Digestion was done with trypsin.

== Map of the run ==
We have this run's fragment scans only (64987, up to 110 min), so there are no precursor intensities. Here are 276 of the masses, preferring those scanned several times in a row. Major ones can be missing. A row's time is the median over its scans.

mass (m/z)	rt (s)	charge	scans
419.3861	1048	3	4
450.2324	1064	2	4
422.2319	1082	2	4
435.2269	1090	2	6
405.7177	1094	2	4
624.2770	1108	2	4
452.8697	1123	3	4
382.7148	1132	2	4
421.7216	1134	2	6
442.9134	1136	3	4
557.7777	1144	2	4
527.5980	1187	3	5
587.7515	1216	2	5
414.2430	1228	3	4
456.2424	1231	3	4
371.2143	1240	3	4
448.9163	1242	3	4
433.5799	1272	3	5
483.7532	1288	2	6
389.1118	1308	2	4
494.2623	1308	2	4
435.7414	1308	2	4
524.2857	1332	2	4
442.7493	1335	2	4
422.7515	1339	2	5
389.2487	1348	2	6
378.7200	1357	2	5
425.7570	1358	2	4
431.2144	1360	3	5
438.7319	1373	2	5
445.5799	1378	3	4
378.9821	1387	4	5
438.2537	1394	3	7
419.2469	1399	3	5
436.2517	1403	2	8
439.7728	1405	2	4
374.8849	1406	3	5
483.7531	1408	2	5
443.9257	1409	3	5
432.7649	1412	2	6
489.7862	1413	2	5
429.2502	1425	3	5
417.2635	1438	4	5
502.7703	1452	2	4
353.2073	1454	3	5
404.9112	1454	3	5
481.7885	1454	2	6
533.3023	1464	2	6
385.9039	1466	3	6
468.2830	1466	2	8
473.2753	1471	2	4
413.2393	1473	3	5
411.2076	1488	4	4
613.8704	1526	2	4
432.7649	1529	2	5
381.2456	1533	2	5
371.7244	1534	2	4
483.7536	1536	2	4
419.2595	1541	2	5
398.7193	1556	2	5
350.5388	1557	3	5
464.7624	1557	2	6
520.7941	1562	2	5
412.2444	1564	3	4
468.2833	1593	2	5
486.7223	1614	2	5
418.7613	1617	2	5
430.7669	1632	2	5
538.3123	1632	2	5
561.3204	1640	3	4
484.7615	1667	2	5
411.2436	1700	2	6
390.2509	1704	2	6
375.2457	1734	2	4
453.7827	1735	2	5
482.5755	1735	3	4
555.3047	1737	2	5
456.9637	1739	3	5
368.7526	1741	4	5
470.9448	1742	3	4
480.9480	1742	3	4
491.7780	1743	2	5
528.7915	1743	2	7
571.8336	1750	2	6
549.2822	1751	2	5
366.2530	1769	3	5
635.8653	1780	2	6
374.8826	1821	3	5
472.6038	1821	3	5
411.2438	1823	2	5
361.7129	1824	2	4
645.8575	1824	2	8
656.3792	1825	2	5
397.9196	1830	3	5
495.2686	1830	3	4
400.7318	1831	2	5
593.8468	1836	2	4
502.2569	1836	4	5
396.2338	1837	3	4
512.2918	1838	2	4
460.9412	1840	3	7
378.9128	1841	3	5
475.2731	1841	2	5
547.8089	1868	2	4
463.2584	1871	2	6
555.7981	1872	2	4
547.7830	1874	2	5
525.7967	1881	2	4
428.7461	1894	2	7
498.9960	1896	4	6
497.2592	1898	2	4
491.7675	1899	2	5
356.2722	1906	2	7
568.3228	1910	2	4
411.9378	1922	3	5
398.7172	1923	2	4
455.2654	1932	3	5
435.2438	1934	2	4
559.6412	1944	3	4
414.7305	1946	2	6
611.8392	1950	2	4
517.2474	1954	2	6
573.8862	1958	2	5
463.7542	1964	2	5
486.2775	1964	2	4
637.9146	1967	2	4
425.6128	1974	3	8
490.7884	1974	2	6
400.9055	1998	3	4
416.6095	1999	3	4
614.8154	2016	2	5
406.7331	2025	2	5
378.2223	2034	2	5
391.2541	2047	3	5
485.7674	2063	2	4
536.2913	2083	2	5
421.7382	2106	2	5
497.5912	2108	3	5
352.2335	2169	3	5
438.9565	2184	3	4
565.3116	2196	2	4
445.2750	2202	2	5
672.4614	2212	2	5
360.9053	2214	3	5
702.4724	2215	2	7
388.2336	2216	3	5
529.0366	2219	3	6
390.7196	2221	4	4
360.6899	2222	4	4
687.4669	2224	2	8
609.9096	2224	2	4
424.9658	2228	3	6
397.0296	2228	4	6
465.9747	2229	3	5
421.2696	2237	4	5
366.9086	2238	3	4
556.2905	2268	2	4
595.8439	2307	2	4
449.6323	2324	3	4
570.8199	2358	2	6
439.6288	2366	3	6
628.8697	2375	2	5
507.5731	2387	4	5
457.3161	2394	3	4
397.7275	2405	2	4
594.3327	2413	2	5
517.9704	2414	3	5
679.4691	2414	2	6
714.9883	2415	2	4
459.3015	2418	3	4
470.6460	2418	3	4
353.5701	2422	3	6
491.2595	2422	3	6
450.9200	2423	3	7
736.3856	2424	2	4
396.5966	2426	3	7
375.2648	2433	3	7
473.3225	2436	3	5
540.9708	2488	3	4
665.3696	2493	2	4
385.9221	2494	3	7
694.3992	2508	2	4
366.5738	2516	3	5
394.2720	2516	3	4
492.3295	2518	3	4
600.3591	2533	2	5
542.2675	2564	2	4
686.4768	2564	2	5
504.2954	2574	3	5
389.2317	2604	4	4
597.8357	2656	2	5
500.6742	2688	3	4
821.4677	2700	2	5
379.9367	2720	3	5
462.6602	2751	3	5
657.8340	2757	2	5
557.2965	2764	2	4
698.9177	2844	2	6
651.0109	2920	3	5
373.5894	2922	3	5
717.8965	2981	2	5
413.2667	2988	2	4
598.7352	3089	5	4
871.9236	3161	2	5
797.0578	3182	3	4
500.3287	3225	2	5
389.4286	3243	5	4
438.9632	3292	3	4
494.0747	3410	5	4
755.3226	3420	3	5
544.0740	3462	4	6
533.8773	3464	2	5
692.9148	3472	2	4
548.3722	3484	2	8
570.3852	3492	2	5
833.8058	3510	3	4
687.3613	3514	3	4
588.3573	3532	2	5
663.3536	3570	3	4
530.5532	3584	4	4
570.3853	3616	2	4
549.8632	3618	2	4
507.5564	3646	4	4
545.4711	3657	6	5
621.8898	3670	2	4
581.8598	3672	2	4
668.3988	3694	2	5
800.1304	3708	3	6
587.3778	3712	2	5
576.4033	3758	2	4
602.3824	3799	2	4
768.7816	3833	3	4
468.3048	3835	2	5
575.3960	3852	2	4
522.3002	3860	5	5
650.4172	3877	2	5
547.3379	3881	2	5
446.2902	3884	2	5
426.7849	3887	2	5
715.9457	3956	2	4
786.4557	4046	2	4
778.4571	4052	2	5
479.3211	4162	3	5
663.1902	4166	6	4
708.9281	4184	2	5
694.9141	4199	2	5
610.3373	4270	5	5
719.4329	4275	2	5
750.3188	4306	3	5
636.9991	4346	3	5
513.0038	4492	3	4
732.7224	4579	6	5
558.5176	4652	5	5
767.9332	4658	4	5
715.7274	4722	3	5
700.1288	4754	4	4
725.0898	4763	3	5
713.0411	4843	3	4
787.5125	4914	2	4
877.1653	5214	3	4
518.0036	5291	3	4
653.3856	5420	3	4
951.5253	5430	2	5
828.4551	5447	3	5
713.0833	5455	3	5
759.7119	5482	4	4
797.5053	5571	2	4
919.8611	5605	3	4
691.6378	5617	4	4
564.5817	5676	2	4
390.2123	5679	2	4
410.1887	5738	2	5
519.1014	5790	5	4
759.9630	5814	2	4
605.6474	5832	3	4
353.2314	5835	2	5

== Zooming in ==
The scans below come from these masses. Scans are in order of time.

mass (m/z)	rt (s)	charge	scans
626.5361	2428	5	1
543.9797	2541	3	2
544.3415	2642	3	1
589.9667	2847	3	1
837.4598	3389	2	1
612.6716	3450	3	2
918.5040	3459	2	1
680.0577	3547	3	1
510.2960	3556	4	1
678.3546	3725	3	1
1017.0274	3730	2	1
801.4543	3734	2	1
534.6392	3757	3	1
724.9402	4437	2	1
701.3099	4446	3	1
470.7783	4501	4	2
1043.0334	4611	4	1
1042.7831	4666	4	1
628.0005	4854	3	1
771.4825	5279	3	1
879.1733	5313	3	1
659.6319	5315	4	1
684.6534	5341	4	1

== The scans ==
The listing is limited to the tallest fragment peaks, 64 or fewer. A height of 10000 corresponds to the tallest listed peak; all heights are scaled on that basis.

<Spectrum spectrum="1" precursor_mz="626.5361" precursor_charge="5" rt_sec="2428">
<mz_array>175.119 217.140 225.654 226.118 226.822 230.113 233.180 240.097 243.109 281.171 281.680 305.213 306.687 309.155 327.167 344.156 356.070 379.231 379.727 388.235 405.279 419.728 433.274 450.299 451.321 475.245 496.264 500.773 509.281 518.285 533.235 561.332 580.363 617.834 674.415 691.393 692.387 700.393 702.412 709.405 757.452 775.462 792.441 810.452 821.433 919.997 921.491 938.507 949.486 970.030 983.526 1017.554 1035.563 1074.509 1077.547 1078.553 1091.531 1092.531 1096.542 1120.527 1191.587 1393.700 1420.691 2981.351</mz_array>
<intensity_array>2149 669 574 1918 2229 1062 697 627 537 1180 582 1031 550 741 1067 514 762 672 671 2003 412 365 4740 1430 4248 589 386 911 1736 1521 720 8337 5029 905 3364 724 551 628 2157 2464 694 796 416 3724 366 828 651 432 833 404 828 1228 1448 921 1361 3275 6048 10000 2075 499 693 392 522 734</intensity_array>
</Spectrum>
Explained peaks: 226.118 [internal-PQ], 230.113 [internal-TQ], 243.109 [internal-QN], 281.680 [y2-H2O++], 305.213 [tag ion], 309.155 [internal-PQT-H2O], 327.167 [internal-PQT], 344.156 [internal-TQN], 405.279 [a1], 433.274 [b1], 451.321 [y1], 496.264 [internal-NPQR], 509.281 [y6-H2O++], 518.285 [y6++], 561.332 [b2], 580.363 [y2], 674.415 [b3], 691.393 [y3-H2O], 692.387 [internal-PQRPVN], 709.405 [y3], 757.452 [b4-H2O], 775.462 [b4], 792.441 [y4-H2O], 810.452 [y4], 921.491 [y5-NH3], 938.507 [y5], 983.526 [b14++], 1035.563 [y6]
Call: [TMTpro]-QQITQNPQRPVNEQQPQTEEK[TMTpro]
Probability: 99%

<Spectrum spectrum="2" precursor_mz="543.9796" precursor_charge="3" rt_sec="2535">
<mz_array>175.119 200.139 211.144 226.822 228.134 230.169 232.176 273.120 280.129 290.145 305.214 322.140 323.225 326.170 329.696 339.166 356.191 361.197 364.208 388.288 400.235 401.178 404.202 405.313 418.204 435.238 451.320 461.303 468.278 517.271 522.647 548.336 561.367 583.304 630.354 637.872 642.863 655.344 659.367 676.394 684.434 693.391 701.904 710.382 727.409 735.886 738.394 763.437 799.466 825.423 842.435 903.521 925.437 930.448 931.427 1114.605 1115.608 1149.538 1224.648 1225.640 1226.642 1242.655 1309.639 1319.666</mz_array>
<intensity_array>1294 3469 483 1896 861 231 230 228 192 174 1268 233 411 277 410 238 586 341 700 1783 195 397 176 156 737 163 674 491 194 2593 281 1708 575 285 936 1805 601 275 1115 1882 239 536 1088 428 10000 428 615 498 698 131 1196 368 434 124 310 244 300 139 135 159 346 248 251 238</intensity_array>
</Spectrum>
Explained peaks: 175.119 [y1], 200.139 [a2], 211.144 [internal-PI], 228.134 [b2], 273.120 [y2-NH3], 290.145 [y2], 305.214 [tag ion], 326.170 [internal-DPI], 339.166 [b3-NH3], 356.191 [b3], 364.208 [y6++], 401.178 [y3-NH3], 418.204 [y3], 517.271 [y4], 548.336 [internal-K[TMTpro]D], 561.367 [internal-QK[TMTpro]], 630.354 [y5], 637.872 [y8++], 676.394 [internal-QK[TMTpro]D], 693.391 [y9-NH3++], 701.904 [y9++], 710.382 [y6-NH3], 727.409 [y6], 842.435 [y7], 903.521 [b5]
Call: NLQK[TMTpro]DPIVQDR
Probability: 99%

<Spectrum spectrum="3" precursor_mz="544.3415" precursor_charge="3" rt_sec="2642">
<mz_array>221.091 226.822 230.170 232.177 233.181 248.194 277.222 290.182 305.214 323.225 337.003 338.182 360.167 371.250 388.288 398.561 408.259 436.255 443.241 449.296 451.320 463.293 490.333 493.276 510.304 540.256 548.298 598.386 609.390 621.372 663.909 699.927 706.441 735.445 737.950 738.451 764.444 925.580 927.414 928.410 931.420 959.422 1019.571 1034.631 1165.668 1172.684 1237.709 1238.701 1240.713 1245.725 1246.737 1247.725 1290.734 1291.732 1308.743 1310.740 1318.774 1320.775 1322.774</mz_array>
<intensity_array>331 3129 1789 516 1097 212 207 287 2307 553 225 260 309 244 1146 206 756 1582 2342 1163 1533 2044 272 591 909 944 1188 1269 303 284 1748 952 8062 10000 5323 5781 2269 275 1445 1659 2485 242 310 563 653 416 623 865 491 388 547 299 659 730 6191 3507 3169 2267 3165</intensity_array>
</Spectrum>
Explained peaks: 305.214 [tag ion], 408.259 [a1], 436.255 [b1], 451.320 [y1], 463.293 [b3++], 493.276 [b2], 598.386 [y6++], 609.390 [y3], 706.441 [y4], 925.580 [b3]
Call: [TMTpro]-MGK[TMTpro]PSAK[TMTpro]
Probability: 65%

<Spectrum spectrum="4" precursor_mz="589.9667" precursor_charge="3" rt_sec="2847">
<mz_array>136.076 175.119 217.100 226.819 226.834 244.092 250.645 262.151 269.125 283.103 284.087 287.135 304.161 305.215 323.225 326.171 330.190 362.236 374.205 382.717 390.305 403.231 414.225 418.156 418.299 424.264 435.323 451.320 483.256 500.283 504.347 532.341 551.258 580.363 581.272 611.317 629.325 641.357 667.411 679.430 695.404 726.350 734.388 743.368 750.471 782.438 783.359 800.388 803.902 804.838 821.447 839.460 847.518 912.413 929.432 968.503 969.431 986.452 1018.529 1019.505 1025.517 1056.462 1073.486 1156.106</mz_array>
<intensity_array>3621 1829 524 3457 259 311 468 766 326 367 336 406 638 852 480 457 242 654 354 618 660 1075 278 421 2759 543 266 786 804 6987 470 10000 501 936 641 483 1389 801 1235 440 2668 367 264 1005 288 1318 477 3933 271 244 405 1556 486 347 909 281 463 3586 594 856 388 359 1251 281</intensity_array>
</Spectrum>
Explained peaks: 136.076 [imm Y], 175.119 [y1], 244.092 [internal-NE], 250.645 [y4++], 287.135 [y2-NH3], 304.161 [y2], 305.215 [tag ion], 326.171 [internal-EPV], 390.305 [a1], 403.231 [y3], 418.299 [b1], 483.256 [y4-NH3], 500.283 [y4], 504.347 [a2], 532.341 [b2], 611.317 [y5-H2O], 629.325 [y5], 667.411 [a3], 695.404 [b3], 743.368 [y6], 782.438 [b4], 783.359 [y7-NH3], 800.388 [y7], 821.447 [b5-H2O], 839.460 [b5], 912.413 [y8-NH3], 929.432 [y8], 968.503 [b6], 969.431 [y9-NH3], 986.452 [y9], 1025.517 [b7], 1056.462 [y10-NH3], 1073.486 [y10]
Call: [TMTpro]-LNYSGEGNEPVER
Probability: 99%

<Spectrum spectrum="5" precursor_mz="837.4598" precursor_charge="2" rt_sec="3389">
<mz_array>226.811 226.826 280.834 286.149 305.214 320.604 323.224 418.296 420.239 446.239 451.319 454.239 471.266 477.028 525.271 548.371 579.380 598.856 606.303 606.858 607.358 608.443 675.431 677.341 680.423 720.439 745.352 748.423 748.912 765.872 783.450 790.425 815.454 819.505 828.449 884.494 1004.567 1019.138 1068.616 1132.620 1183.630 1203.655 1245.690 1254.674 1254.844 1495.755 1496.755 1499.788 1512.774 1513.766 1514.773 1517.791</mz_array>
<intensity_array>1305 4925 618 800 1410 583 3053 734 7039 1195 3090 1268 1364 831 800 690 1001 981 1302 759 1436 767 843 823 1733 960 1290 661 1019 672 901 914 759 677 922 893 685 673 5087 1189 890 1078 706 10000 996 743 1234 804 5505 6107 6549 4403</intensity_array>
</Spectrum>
Explained peaks: 286.149 [y2-NH3], 305.214 [tag ion], 420.239 [b1], 454.239 [y4-NH3], 471.266 [y4], 525.271 [y5-NH3], 606.303 [b3], 677.341 [b4], 783.450 [y7], 790.425 [b5], 828.449 [p-H2O++], 884.494 [y8], 1004.567 [b7], 1068.616 [y10], 1132.620 [b8], 1183.630 [y11], 1203.655 [b9], 1254.674 [y12], 1499.788 [b12]
Call: [TMTpro]-N[Deamidated]ADALTLQAPAQR
Probability: 99%

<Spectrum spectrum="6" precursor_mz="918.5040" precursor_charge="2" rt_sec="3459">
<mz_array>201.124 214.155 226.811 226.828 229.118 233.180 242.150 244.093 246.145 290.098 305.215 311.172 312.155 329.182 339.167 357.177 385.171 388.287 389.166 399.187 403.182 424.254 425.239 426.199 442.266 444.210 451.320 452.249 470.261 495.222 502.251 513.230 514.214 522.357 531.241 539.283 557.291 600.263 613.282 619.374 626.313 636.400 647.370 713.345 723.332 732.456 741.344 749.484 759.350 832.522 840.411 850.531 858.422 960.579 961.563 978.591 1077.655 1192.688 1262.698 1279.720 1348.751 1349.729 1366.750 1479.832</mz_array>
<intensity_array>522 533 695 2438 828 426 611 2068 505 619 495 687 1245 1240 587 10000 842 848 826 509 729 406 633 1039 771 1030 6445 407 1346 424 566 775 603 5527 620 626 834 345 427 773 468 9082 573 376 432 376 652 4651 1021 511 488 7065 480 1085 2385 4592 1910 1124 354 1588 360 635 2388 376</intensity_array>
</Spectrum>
Explained peaks: 201.124 [a2], 214.155 [internal-QL-CO], 229.118 [b2], 242.150 [internal-QL], 244.093 [internal-DQ], 290.098 [internal-SSD], 305.215 [tag ion], 329.182 [a3], 339.167 [b3-H2O], 357.177 [b3], 389.166 [internal-SSDV], 403.182 [internal-LSSD], 442.266 [a4], 444.210 [internal-DQLS], 451.320 [y1], 452.249 [b4-H2O], 470.261 [b4], 522.357 [y2], 539.283 [b5-H2O], 557.291 [b5], 619.374 [y3-NH3], 626.313 [b6-H2O], 636.400 [y3], 732.456 [y4-NH3], 741.344 [b7-H2O], 749.484 [y4], 759.350 [b7], 832.522 [y5-H2O], 840.411 [b8-H2O], 850.531 [y5], 858.422 [b8], 960.579 [y6-H2O], 961.563 [y6-NH3], 978.591 [y6], 1077.655 [y7], 1192.688 [y8], 1262.698 [y9-NH3], 1279.720 [y9], 1348.751 [y10-H2O], 1349.729 [y10-NH3], 1366.750 [y10], 1479.832 [y11]
Call: IDQLSSDVQTLNAK[TMTpro]
Probability: 99%

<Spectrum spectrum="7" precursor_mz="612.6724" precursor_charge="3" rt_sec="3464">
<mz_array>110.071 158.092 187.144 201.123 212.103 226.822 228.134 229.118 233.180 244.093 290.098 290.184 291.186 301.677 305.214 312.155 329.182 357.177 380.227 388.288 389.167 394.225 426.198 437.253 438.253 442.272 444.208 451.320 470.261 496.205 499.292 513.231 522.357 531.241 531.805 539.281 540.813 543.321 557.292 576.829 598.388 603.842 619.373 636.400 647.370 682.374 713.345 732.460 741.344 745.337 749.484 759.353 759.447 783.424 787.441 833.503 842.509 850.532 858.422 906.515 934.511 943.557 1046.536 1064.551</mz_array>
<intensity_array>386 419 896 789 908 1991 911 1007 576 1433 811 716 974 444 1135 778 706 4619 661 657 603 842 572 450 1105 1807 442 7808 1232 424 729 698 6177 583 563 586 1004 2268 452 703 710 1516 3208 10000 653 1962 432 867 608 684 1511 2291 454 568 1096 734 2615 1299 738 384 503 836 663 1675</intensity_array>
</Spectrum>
Same neutral mass as scan 6, in a different charge state and at about the same time. Shared peaks include that scan's b5, b7, b8, y1, y2, y3, y4 and y5.
Explained peaks: 201.123 [a2], 228.134 [internal-VQ], 229.118 [b2], 244.093 [internal-DQ], 290.098 [internal-SSD], 305.214 [tag ion], 329.182 [a3], 357.177 [b3], 389.167 [internal-SSDV], 444.208 [internal-DQLS], 451.320 [y1], 470.261 [b4], 522.357 [y2], 539.281 [b5-H2O], 557.292 [b5], 619.373 [y3-NH3], 636.400 [y3], 732.460 [y4-NH3], 741.344 [b7-H2O], 749.484 [y4], 759.353 [b7], 833.503 [y5-NH3], 850.532 [y5], 858.422 [b8]
Call: IDQLSSDVQTLNAK[TMTpro]
Probability: 99%

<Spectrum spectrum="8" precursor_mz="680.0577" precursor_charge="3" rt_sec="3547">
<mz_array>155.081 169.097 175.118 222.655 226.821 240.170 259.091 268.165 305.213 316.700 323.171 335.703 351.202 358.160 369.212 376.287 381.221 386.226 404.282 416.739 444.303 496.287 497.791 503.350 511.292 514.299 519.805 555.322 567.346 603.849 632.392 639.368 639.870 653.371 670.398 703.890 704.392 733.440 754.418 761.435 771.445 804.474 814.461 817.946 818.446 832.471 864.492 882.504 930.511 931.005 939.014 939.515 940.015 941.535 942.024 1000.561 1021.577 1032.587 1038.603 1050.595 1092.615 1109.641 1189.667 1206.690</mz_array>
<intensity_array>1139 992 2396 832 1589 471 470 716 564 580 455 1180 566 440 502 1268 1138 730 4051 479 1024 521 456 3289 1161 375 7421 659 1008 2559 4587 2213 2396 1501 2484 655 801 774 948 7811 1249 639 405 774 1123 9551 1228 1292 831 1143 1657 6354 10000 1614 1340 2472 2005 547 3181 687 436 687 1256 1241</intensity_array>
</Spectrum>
Explained peaks: 155.081 [internal-PG], 169.097 [internal-AP], 175.118 [y1], 222.655 [y3++], 259.091 [internal-EE], 268.165 [internal-PGI], 305.213 [tag ion], 323.171 [internal-PAPG], 335.703 [y5++], 358.160 [internal-VEE], 369.212 [internal-PGIT], 376.287 [a1], 386.226 [y6++], 404.282 [b1], 444.303 [y3], 496.287 [internal-PELR], 503.350 [b2], 511.292 [y9-NH3++], 519.805 [y9++], 555.322 [y10++], 603.849 [y11++], 632.392 [b3], 639.368 [y12++], 639.870 [y12++ M+1], 653.371 [y5-NH3], 670.398 [y5], 703.890 [y13++], 704.392 [y13++ M+1], 733.440 [a4], 754.418 [y6-NH3], 761.435 [b4], 771.445 [y6], 804.474 [a5], 814.461 [b5-H2O], 817.946 [y15++], 818.446 [y15++ M+1], 832.471 [b5], 1000.561 [b7], 1021.577 [y9-NH3], 1038.603 [y9], 1092.615 [y10-NH3], 1109.641 [y10], 1189.667 [y11-NH3], 1206.690 [y11]
Call: [TMTpro]-VVEEAPAPGITPELRR
Probability: 99%

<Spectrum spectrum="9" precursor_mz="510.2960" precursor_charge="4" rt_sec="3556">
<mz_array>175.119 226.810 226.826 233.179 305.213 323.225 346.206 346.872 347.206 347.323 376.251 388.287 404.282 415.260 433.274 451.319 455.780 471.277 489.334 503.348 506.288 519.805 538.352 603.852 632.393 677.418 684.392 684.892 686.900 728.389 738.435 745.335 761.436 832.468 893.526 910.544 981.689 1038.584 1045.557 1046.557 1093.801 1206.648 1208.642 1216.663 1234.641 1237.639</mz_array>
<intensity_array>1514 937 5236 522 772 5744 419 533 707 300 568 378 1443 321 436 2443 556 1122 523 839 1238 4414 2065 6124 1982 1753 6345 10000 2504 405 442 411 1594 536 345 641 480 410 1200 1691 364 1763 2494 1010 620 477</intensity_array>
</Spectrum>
The same neutral mass as scan 8, at another charge and at about the same time. The peaks in common include that scan's b1, b2, b3, b4, b5, y1, y9++ and y11++.
Explained peaks: 175.119 [y1], 305.213 [tag ion], 346.872 [y9+++], 404.282 [b1], 471.277 [y8++], 503.348 [b2], 519.805 [y9++], 603.852 [y11++], 632.393 [b3], 761.436 [b4], 832.468 [b5]
Call: [TMTpro]-VVEEAPAPGITPELRR
Probability: 99%

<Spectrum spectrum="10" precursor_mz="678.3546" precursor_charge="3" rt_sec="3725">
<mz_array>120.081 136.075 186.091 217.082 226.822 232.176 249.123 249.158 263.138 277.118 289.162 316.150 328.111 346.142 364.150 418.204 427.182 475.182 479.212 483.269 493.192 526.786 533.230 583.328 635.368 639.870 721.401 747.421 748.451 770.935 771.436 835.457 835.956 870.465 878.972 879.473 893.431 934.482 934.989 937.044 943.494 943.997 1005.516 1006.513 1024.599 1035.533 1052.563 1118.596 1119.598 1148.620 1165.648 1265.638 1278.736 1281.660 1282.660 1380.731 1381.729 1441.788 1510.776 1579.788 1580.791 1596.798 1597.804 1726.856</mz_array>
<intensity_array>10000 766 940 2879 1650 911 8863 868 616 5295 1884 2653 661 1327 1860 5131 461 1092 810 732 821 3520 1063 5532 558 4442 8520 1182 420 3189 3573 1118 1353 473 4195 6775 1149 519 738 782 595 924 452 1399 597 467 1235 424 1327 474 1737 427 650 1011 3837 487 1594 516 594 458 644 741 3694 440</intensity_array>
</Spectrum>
Explained peaks: 120.081 [imm F], 136.075 [imm Y], 217.082 [internal-ES], 249.123 [a2], 263.138 [internal-VY], 277.118 [b2], 289.162 [y3], 316.150 [internal-SEV], 346.142 [b3-H2O], 364.150 [b3], 418.204 [y4], 475.182 [b4-H2O], 479.212 [internal-SEVY], 483.269 [y6++], 493.192 [b4], 526.786 [y7++], 533.230 [y5], 583.328 [y8++], 635.368 [internal-SK[TMTpro]D], 639.870 [y9++], 721.401 [y10++], 748.451 [internal-LSK[TMTpro]D], 770.935 [y11++], 771.436 [y11++ M+1], 835.457 [y12++], 835.956 [y12++ M+1], 870.465 [y13-NH3++], 878.972 [y13++], 879.473 [y13++ M+1], 934.482 [y14-H2O++], 934.989 [y14-NH3++], 943.494 [y14++], 943.997 [y14++ M+1], 1035.533 [y7-NH3], 1052.563 [y7], 1148.620 [y8-NH3], 1165.648 [y8], 1278.736 [y9], 1441.788 [y10]
Call: FESEVYILSK[TMTpro]DEGGR
Probability: 99%

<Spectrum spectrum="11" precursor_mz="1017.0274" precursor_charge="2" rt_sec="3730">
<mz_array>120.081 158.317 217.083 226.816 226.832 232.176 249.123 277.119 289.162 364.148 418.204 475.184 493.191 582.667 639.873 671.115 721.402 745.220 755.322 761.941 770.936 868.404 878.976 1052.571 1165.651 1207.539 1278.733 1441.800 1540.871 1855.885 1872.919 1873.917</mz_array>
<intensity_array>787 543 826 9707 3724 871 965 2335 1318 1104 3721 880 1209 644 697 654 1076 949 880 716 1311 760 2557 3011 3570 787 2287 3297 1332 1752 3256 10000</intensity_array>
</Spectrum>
The same neutral mass as scan 10, in a different charge state and at about the same time. Recurring here: that scan's y7, y8, y9, y9++, y10, y10++, y11++ and y13++.
Explained peaks: 120.081 [imm F], 217.083 [internal-ES], 249.123 [a2], 277.119 [b2], 289.162 [y3], 364.148 [b3], 418.204 [y4], 475.184 [b4-H2O], 493.191 [b4], 639.873 [y9++], 721.402 [y10++], 755.322 [b6], 761.941 [y11-H2O++], 770.936 [y11++], 868.404 [b7], 878.976 [y13++], 1052.571 [y7], 1165.651 [y8], 1278.733 [y9], 1441.800 [y10], 1540.871 [y11]
Call: FESEVYILSK[TMTpro]DEGGR
Probability: 99%

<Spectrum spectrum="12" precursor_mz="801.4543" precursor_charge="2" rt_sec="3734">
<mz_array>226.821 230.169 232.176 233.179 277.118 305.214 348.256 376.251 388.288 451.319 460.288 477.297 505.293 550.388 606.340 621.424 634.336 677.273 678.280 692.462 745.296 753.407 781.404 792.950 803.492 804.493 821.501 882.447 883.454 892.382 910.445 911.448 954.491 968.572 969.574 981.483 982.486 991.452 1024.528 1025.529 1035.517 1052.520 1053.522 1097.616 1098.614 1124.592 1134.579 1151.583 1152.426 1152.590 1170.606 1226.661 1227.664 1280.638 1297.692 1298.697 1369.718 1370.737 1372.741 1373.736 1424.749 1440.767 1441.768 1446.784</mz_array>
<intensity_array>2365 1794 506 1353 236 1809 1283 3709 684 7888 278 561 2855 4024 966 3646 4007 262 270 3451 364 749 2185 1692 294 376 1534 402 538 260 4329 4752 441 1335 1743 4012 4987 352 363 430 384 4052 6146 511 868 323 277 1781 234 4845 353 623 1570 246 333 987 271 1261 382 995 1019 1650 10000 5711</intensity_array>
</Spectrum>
Explained peaks: 277.118 [internal-EF], 305.214 [tag ion], 348.256 [a1], 376.251 [b1], 451.319 [y1], 477.297 [a2], 505.293 [b2], 550.388 [y2], 606.340 [a3], 621.424 [y3], 634.336 [b3], 692.462 [y4], 753.407 [a4], 781.404 [b4], 803.492 [y5-H2O], 821.501 [y5], 882.447 [a5], 910.445 [b5], 911.448 [b5 M+1], 968.572 [y6], 981.483 [b6], 1024.528 [a7], 1025.529 [a7 M+1], 1052.520 [b7], 1097.616 [y7], 1151.583 [b8], 1226.661 [y8]
Call: [TMTpro]-AEEFEAAVK[TMTpro]
Probability: 99%

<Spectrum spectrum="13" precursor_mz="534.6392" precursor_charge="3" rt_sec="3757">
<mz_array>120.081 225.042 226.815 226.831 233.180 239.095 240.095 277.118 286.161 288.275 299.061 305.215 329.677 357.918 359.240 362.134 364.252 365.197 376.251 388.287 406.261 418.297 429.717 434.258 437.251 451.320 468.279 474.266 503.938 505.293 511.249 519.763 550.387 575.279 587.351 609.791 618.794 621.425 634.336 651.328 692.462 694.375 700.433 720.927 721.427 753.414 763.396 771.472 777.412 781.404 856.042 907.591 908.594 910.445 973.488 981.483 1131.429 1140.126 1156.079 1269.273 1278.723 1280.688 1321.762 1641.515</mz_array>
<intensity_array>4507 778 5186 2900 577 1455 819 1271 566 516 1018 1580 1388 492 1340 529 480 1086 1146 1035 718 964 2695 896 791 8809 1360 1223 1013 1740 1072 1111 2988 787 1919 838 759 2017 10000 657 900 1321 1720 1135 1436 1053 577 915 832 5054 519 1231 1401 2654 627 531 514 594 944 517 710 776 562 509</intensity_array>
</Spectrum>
Same neutral mass as scan 12, in a different charge state and at about the same time. Recurring here: scan 12's b3, b4, b5, b6, y1, y2, y3 and y4.
Explained peaks: 120.081 [imm F], 277.118 [internal-EF], 305.215 [tag ion], 376.251 [b1], 451.320 [y1], 505.293 [b2], 550.387 [y2], 621.425 [y3], 634.336 [b3], 692.462 [y4], 753.414 [a4], 763.396 [b4-H2O], 781.404 [b4], 910.445 [b5], 981.483 [b6]
Call: [TMTpro]-AEEFEAAVK[TMTpro]
Probability: 99%

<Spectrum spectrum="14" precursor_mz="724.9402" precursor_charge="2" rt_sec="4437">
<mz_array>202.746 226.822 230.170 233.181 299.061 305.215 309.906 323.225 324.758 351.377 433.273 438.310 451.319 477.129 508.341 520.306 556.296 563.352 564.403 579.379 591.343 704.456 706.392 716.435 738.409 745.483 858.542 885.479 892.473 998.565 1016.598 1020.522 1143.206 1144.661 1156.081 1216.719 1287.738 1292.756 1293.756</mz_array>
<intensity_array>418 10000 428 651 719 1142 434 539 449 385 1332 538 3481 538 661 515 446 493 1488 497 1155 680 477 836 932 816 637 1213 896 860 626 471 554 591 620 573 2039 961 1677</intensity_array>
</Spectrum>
Explained peaks: 305.215 [tag ion], 433.273 [b1], 451.319 [y1], 520.306 [b2], 563.352 [a3], 564.403 [y2], 591.343 [b3], 716.435 [p-NH3++], 738.409 [b4], 858.542 [y4], 885.479 [b5], 998.565 [b6]
Call: [TMTpro]-QSAFFLK[TMTpro]
Probability: 99%

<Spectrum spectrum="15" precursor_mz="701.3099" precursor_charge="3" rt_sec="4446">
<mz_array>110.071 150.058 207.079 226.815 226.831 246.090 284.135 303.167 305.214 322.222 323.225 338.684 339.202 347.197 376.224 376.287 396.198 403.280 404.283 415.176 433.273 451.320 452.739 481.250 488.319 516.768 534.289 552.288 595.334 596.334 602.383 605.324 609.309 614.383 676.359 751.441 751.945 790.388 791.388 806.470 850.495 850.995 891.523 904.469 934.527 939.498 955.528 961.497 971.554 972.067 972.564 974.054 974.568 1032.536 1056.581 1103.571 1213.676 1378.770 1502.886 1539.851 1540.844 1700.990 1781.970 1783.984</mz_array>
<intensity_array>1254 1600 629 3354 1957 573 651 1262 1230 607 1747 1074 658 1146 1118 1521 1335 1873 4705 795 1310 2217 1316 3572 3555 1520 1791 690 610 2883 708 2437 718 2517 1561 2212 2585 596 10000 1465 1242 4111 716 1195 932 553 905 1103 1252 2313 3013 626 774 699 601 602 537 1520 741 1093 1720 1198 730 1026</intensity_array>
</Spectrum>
Explained peaks: 150.058 [y1], 207.079 [y2], 246.090 [y3-H2O], 305.214 [tag ion], 534.289 [b2], 605.324 [b3], 676.359 [b4], 791.388 [b5], 904.469 [b6], 961.497 [b7], 1032.536 [b8], 1103.571 [b9]
Call: [TMTpro]-NDAADLGAAGGMGGMGGMGGM
Probability: 99%

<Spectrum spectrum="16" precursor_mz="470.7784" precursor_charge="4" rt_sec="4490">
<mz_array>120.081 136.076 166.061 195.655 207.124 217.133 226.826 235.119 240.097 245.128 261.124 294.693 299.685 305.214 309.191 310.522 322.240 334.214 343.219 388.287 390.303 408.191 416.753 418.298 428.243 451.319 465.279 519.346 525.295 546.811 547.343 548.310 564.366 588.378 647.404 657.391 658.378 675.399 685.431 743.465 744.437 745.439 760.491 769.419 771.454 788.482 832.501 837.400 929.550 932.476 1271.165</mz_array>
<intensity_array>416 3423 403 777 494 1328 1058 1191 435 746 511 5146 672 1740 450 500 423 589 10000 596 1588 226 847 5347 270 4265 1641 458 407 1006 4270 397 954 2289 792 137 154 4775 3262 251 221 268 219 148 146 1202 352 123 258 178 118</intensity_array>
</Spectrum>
Explained peaks: 120.081 [imm F], 136.076 [imm Y], 207.124 [internal-PH-CO], 217.133 [internal-PF-CO], 235.119 [internal-PH], 245.128 [internal-PF], 261.124 [internal-YP], 294.693 [y2++], 305.214 [tag ion], 310.522 [y5+++], 343.219 [y3++], 390.303 [a1], 408.191 [internal-YPF], 416.753 [y4++], 418.298 [b1], 451.319 [y1], 465.279 [y5++], 519.346 [a2], 546.811 [y6++], 547.343 [b2], 588.378 [y2], 647.404 [a3], 657.391 [b3-H2O], 658.378 [b3-NH3], 675.399 [b3], 685.431 [y3], 760.491 [a4], 771.454 [b4-NH3], 788.482 [b4], 832.501 [y4], 929.550 [y5]
Call: [TMTpro]-IEQLYPFPHK[TMTpro]
Probability: 99%

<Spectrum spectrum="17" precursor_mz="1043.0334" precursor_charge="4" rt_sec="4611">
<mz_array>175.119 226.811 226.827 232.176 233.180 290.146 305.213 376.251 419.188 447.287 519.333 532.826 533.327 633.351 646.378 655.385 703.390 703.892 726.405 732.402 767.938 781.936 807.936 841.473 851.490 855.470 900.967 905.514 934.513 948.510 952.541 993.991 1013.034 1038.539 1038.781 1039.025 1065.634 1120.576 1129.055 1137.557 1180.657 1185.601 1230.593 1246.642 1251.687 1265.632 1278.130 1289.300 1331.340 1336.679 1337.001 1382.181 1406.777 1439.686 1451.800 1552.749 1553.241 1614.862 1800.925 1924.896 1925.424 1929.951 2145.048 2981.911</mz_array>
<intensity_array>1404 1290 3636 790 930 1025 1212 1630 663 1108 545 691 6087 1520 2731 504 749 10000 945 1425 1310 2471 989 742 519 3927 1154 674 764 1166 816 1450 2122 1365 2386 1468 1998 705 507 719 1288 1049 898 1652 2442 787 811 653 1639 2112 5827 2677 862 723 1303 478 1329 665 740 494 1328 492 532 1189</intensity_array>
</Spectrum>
Explained peaks: 175.119 [y1], 290.146 [y2], 305.213 [tag ion], 376.251 [b1], 419.188 [y3], 447.287 [b2], 533.327 [b5++], 633.351 [b4], 646.378 [b7++], 703.892 [b8++], 726.405 [y10++], 732.402 [b9++], 781.936 [b10++], 807.936 [y11++], 851.490 [y4], 855.470 [b11++], 900.967 [y13++], 948.510 [b12++], 952.541 [y5], 993.991 [y15++], 1013.034 [b13++], 1038.539 [p-H2O++++], 1038.781 [p-NH3++++], 1039.025 [p-NH3++++ M+1], 1120.576 [b16++], 1137.557 [y18++], 1180.657 [y7], 1230.593 [y19++], 1251.687 [y8], 1278.130 [b19++], 1382.181 [y22++], 1406.777 [b8], 1439.686 [y23++], 1451.800 [y10], 1552.749 [b24++], 1553.241 [b24++ M+1], 1614.862 [y11], 1800.925 [y13], 2145.048 [y17]
Call: [TMTpro]-AAGEK[TMTpro]PEN[Deamidated]GVFWESAGEGEYTVADITK[TMTpro]EDR
Probability: 99%

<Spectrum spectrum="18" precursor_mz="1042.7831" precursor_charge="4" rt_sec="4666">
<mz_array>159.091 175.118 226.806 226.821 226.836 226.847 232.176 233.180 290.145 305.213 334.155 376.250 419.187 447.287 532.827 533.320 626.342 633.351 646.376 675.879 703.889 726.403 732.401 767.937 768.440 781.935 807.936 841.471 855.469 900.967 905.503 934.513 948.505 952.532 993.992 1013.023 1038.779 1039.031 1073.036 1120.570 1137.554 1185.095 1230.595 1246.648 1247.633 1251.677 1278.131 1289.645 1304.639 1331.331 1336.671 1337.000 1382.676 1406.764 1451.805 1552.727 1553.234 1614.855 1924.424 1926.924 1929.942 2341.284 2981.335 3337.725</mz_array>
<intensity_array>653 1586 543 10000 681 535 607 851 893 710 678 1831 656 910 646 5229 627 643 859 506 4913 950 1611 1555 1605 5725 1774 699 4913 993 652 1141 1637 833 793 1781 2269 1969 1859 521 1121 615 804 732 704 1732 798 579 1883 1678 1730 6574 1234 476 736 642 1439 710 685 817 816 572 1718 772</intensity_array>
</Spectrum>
Relative to scan 17, the neutral mass is about 1.00 Da lighter. Shared peaks include that scan's y10, y10++, y11, y11++, y13++, y15++, y18++ and y19++.
Explained peaks: 159.091 [imm W], 175.118 [y1], 290.145 [y2], 305.213 [tag ion], 376.250 [b1], 419.187 [y3], 447.287 [b2], 533.320 [y6++], 626.342 [y8++], 633.351 [b4], 646.376 [b7++], 675.879 [y9++], 726.403 [y10++], 807.936 [y11++], 900.967 [y13++], 934.513 [y5-H2O], 952.532 [y5], 993.992 [y15++], 1073.036 [y17++], 1137.554 [y18++], 1230.595 [y19++], 1251.677 [y8], 1451.805 [y10], 1614.855 [y11], 1929.942 [y14]
Call: [TMTpro]-AAGEK[TMTpro]PENGVFWESAGEGEYTVADITK[TMTpro]EDR
Probability: 99%

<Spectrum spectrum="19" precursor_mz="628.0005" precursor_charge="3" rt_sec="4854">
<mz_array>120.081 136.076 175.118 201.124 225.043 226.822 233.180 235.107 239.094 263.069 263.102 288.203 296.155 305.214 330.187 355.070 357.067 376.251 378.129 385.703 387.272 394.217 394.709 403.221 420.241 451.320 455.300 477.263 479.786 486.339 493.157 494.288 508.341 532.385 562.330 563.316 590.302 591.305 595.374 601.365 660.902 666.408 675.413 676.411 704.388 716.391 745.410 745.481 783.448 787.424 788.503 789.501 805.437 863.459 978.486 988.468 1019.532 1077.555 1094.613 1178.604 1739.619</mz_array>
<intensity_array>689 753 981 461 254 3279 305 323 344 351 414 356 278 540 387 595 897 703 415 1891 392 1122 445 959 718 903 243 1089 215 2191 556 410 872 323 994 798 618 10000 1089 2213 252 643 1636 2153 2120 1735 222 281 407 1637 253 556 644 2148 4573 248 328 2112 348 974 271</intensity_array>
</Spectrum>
Explained peaks: 120.081 [imm F], 175.118 [y1], 201.124 [internal-TV], 235.107 [internal-DF-CO], 263.102 [internal-DF], 288.203 [y2], 305.214 [tag ion], 378.129 [internal-DFD], 387.272 [y3], 420.241 [b1], 477.263 [b2], 486.339 [y4], 493.157 [internal-DFDD], 563.316 [a3], 591.305 [b3], 601.365 [y5], 704.388 [b4], 716.391 [y6], 787.424 [b5-H2O], 805.437 [b5], 863.459 [y7], 978.486 [y8], 1019.532 [b7], 1077.555 [y9], 1178.604 [y10]
Call: [TMTpro]-DGNITVDFDDVVIR
Probability: 99%

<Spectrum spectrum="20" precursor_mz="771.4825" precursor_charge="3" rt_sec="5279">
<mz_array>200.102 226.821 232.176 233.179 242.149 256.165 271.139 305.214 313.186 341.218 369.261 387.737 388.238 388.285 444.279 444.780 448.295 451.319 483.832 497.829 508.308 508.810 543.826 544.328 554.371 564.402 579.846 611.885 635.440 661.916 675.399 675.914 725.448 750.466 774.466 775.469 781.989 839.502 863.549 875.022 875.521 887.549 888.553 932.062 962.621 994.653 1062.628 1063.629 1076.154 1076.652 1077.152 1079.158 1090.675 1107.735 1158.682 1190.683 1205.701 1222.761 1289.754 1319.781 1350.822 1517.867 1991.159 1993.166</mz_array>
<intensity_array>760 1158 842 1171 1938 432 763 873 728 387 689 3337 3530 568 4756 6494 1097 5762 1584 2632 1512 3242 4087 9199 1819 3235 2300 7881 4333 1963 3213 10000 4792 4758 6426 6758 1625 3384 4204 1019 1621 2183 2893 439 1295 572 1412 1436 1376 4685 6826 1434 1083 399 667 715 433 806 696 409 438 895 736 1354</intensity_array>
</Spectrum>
Explained peaks: 305.214 [tag ion], 341.218 [internal-QVL], 369.261 [b1++], 448.295 [b3++], 451.319 [y1], 497.829 [b4++], 554.371 [b5++], 564.402 [y2], 611.885 [b6++], 635.440 [y3], 675.914 [b7++], 725.448 [b8++], 750.466 [y4], 781.989 [b9++], 839.502 [b10++], 863.549 [y5], 875.022 [b11++], 875.521 [b11++ M+1], 962.621 [y6], 994.653 [b4], 1090.675 [y7], 1107.735 [b5], 1205.701 [y8], 1222.761 [b6], 1350.822 [b7]
Call: [TMTpro]-K[TMTpro]TGVLDQVLDALK[TMTpro]
Probability: 99%

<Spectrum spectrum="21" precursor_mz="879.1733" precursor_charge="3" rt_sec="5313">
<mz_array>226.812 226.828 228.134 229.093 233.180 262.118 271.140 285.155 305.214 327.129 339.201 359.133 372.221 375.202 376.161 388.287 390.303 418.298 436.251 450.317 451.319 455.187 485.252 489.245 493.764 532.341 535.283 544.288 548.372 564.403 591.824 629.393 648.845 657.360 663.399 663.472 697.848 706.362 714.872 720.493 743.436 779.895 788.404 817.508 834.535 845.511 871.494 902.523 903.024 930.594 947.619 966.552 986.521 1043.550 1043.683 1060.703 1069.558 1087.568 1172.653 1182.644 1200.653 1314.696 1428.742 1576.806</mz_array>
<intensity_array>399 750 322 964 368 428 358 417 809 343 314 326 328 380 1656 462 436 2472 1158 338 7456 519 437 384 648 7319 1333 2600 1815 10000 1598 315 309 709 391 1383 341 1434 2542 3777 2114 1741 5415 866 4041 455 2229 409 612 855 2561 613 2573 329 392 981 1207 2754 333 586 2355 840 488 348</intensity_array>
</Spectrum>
Explained peaks: 228.134 [internal-IN], 229.093 [internal-NN], 262.118 [internal-NF], 271.140 [internal-NGV], 285.155 [internal-LNG], 305.214 [tag ion], 375.202 [internal-NFL], 376.161 [internal-NNF], 390.303 [a1], 418.298 [b1], 451.319 [y1], 455.187 [internal-PNQD], 489.245 [internal-INNF], 532.341 [b2], 564.403 [y2], 629.393 [b3], 663.472 [y3], 720.493 [y4], 743.436 [b4], 817.508 [y5-NH3], 834.535 [y5], 871.494 [b5], 930.594 [y6-NH3], 947.619 [y6], 986.521 [b6], 1043.683 [y7-NH3], 1060.703 [y7], 1069.558 [b7-H2O], 1087.568 [b7], 1172.653 [a8], 1182.644 [b8-H2O], 1200.653 [b8], 1314.696 [b9], 1428.742 [b10]
Call: [TMTpro]-LNPNQDTINNFLLNGVIK[TMTpro]
Probability: 99%

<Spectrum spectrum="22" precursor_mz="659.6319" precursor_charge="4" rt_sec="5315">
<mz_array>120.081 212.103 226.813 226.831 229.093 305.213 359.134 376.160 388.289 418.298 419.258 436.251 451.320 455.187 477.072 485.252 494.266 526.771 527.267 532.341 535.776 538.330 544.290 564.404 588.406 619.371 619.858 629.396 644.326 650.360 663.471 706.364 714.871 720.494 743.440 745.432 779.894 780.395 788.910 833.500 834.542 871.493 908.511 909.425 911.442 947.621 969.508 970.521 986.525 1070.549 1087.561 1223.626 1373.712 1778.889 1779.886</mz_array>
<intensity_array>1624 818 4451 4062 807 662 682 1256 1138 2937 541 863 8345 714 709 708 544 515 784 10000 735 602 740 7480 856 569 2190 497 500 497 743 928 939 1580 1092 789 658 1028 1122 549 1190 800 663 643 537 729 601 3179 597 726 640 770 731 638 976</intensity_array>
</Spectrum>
Same neutral mass as scan 21, at another charge and at about the same time. Recurring here: that scan's b6, b7, y1, y2, y3, y4, y5 and y6.
Explained peaks: 120.081 [imm F], 212.103 [internal-NP], 229.093 [internal-NN], 305.213 [tag ion], 376.160 [internal-NNF], 418.298 [b1], 451.320 [y1], 455.187 [internal-PNQD], 532.341 [b2], 564.404 [y2], 629.396 [b3], 663.471 [y3], 720.494 [y4], 743.440 [b4], 834.542 [y5], 871.493 [b5], 947.621 [y6], 969.508 [b6-NH3], 986.525 [b6], 1070.549 [b7-NH3], 1087.561 [b7]
Call: [TMTpro]-LNPNQDTINNFLLNGVIK[TMTpro]
Probability: 99%

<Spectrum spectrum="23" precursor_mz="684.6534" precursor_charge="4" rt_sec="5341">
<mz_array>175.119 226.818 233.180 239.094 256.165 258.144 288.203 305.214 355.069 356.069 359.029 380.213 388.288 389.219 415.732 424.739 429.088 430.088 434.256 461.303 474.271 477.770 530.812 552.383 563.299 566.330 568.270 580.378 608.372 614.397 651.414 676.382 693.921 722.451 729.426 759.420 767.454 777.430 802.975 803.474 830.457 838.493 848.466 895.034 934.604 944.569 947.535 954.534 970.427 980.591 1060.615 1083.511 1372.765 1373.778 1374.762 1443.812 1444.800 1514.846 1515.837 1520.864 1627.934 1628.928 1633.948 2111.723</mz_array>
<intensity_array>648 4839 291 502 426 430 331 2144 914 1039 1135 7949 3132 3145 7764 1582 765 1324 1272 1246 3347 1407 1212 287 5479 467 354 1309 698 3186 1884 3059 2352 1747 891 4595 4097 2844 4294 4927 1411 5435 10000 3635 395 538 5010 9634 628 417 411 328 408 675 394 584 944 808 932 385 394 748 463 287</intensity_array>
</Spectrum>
Explained peaks: 175.119 [y1], 256.165 [internal-LAA], 288.203 [y2], 305.214 [tag ion], 434.256 [b1], 477.770 [y8++], 552.383 [internal-FK[TMTpro]-CO], 563.299 [b2], 568.270 [internal-PQDQV], 580.378 [internal-FK[TMTpro]], 614.397 [y5], 651.414 [internal-AFK[TMTpro]], 676.382 [b3], 693.921 [y9++], 722.451 [internal-AAFK[TMTpro]], 729.426 [y6], 759.420 [b4-H2O], 767.454 [y10++], 777.430 [b4], 802.975 [y11++], 803.474 [y11++ M+1], 830.457 [b5-H2O], 838.493 [y12++], 848.466 [b5], 895.034 [y13++], 944.569 [y14++], 947.535 [b6], 954.534 [y8], 1060.615 [b7]
Call: [TMTpro]-EEITAVLAAFK[TMTpro]PQDQVVLR
Probability: 99%

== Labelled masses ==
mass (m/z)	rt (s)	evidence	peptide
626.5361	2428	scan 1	[TMTpro]-QQITQNPQRPVNEQQPQTEEK[TMTpro]
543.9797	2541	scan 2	NLQK[TMTpro]DPIVQDR
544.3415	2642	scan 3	[TMTpro]-MGK[TMTpro]PSAK[TMTpro] (uncertain)
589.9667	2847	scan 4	[TMTpro]-LNYSGEGNEPVER
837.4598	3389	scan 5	[TMTpro]-N[Deamidated]ADALTLQAPAQR
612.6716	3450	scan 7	IDQLSSDVQTLNAK[TMTpro]
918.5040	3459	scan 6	IDQLSSDVQTLNAK[TMTpro]
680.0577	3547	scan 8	[TMTpro]-VVEEAPAPGITPELRR
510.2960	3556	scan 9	[TMTpro]-VVEEAPAPGITPELRR
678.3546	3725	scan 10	FESEVYILSK[TMTpro]DEGGR
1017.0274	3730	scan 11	FESEVYILSK[TMTpro]DEGGR
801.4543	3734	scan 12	[TMTpro]-AEEFEAAVK[TMTpro]
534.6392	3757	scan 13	[TMTpro]-AEEFEAAVK[TMTpro]
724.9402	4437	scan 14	[TMTpro]-QSAFFLK[TMTpro]
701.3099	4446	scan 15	[TMTpro]-NDAADLGAAGGMGGMGGMGGM
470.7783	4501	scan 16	[TMTpro]-IEQLYPFPHK[TMTpro]
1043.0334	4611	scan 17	[TMTpro]-AAGEK[TMTpro]PEN[Deamidated]GVFWESAGEGEYTVADITK[TMTpro]EDR
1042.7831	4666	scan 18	[TMTpro]-AAGEK[TMTpro]PENGVFWESAGEGEYTVADITK[TMTpro]EDR
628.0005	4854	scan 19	[TMTpro]-DGNITVDFDDVVIR
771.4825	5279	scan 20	[TMTpro]-K[TMTpro]TGVLDQVLDALK[TMTpro]
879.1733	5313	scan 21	[TMTpro]-LNPNQDTINNFLLNGVIK[TMTpro]
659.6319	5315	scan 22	[TMTpro]-LNPNQDTINNFLLNGVIK[TMTpro]
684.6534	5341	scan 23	[TMTpro]-EEITAVLAAFK[TMTpro]PQDQVVLR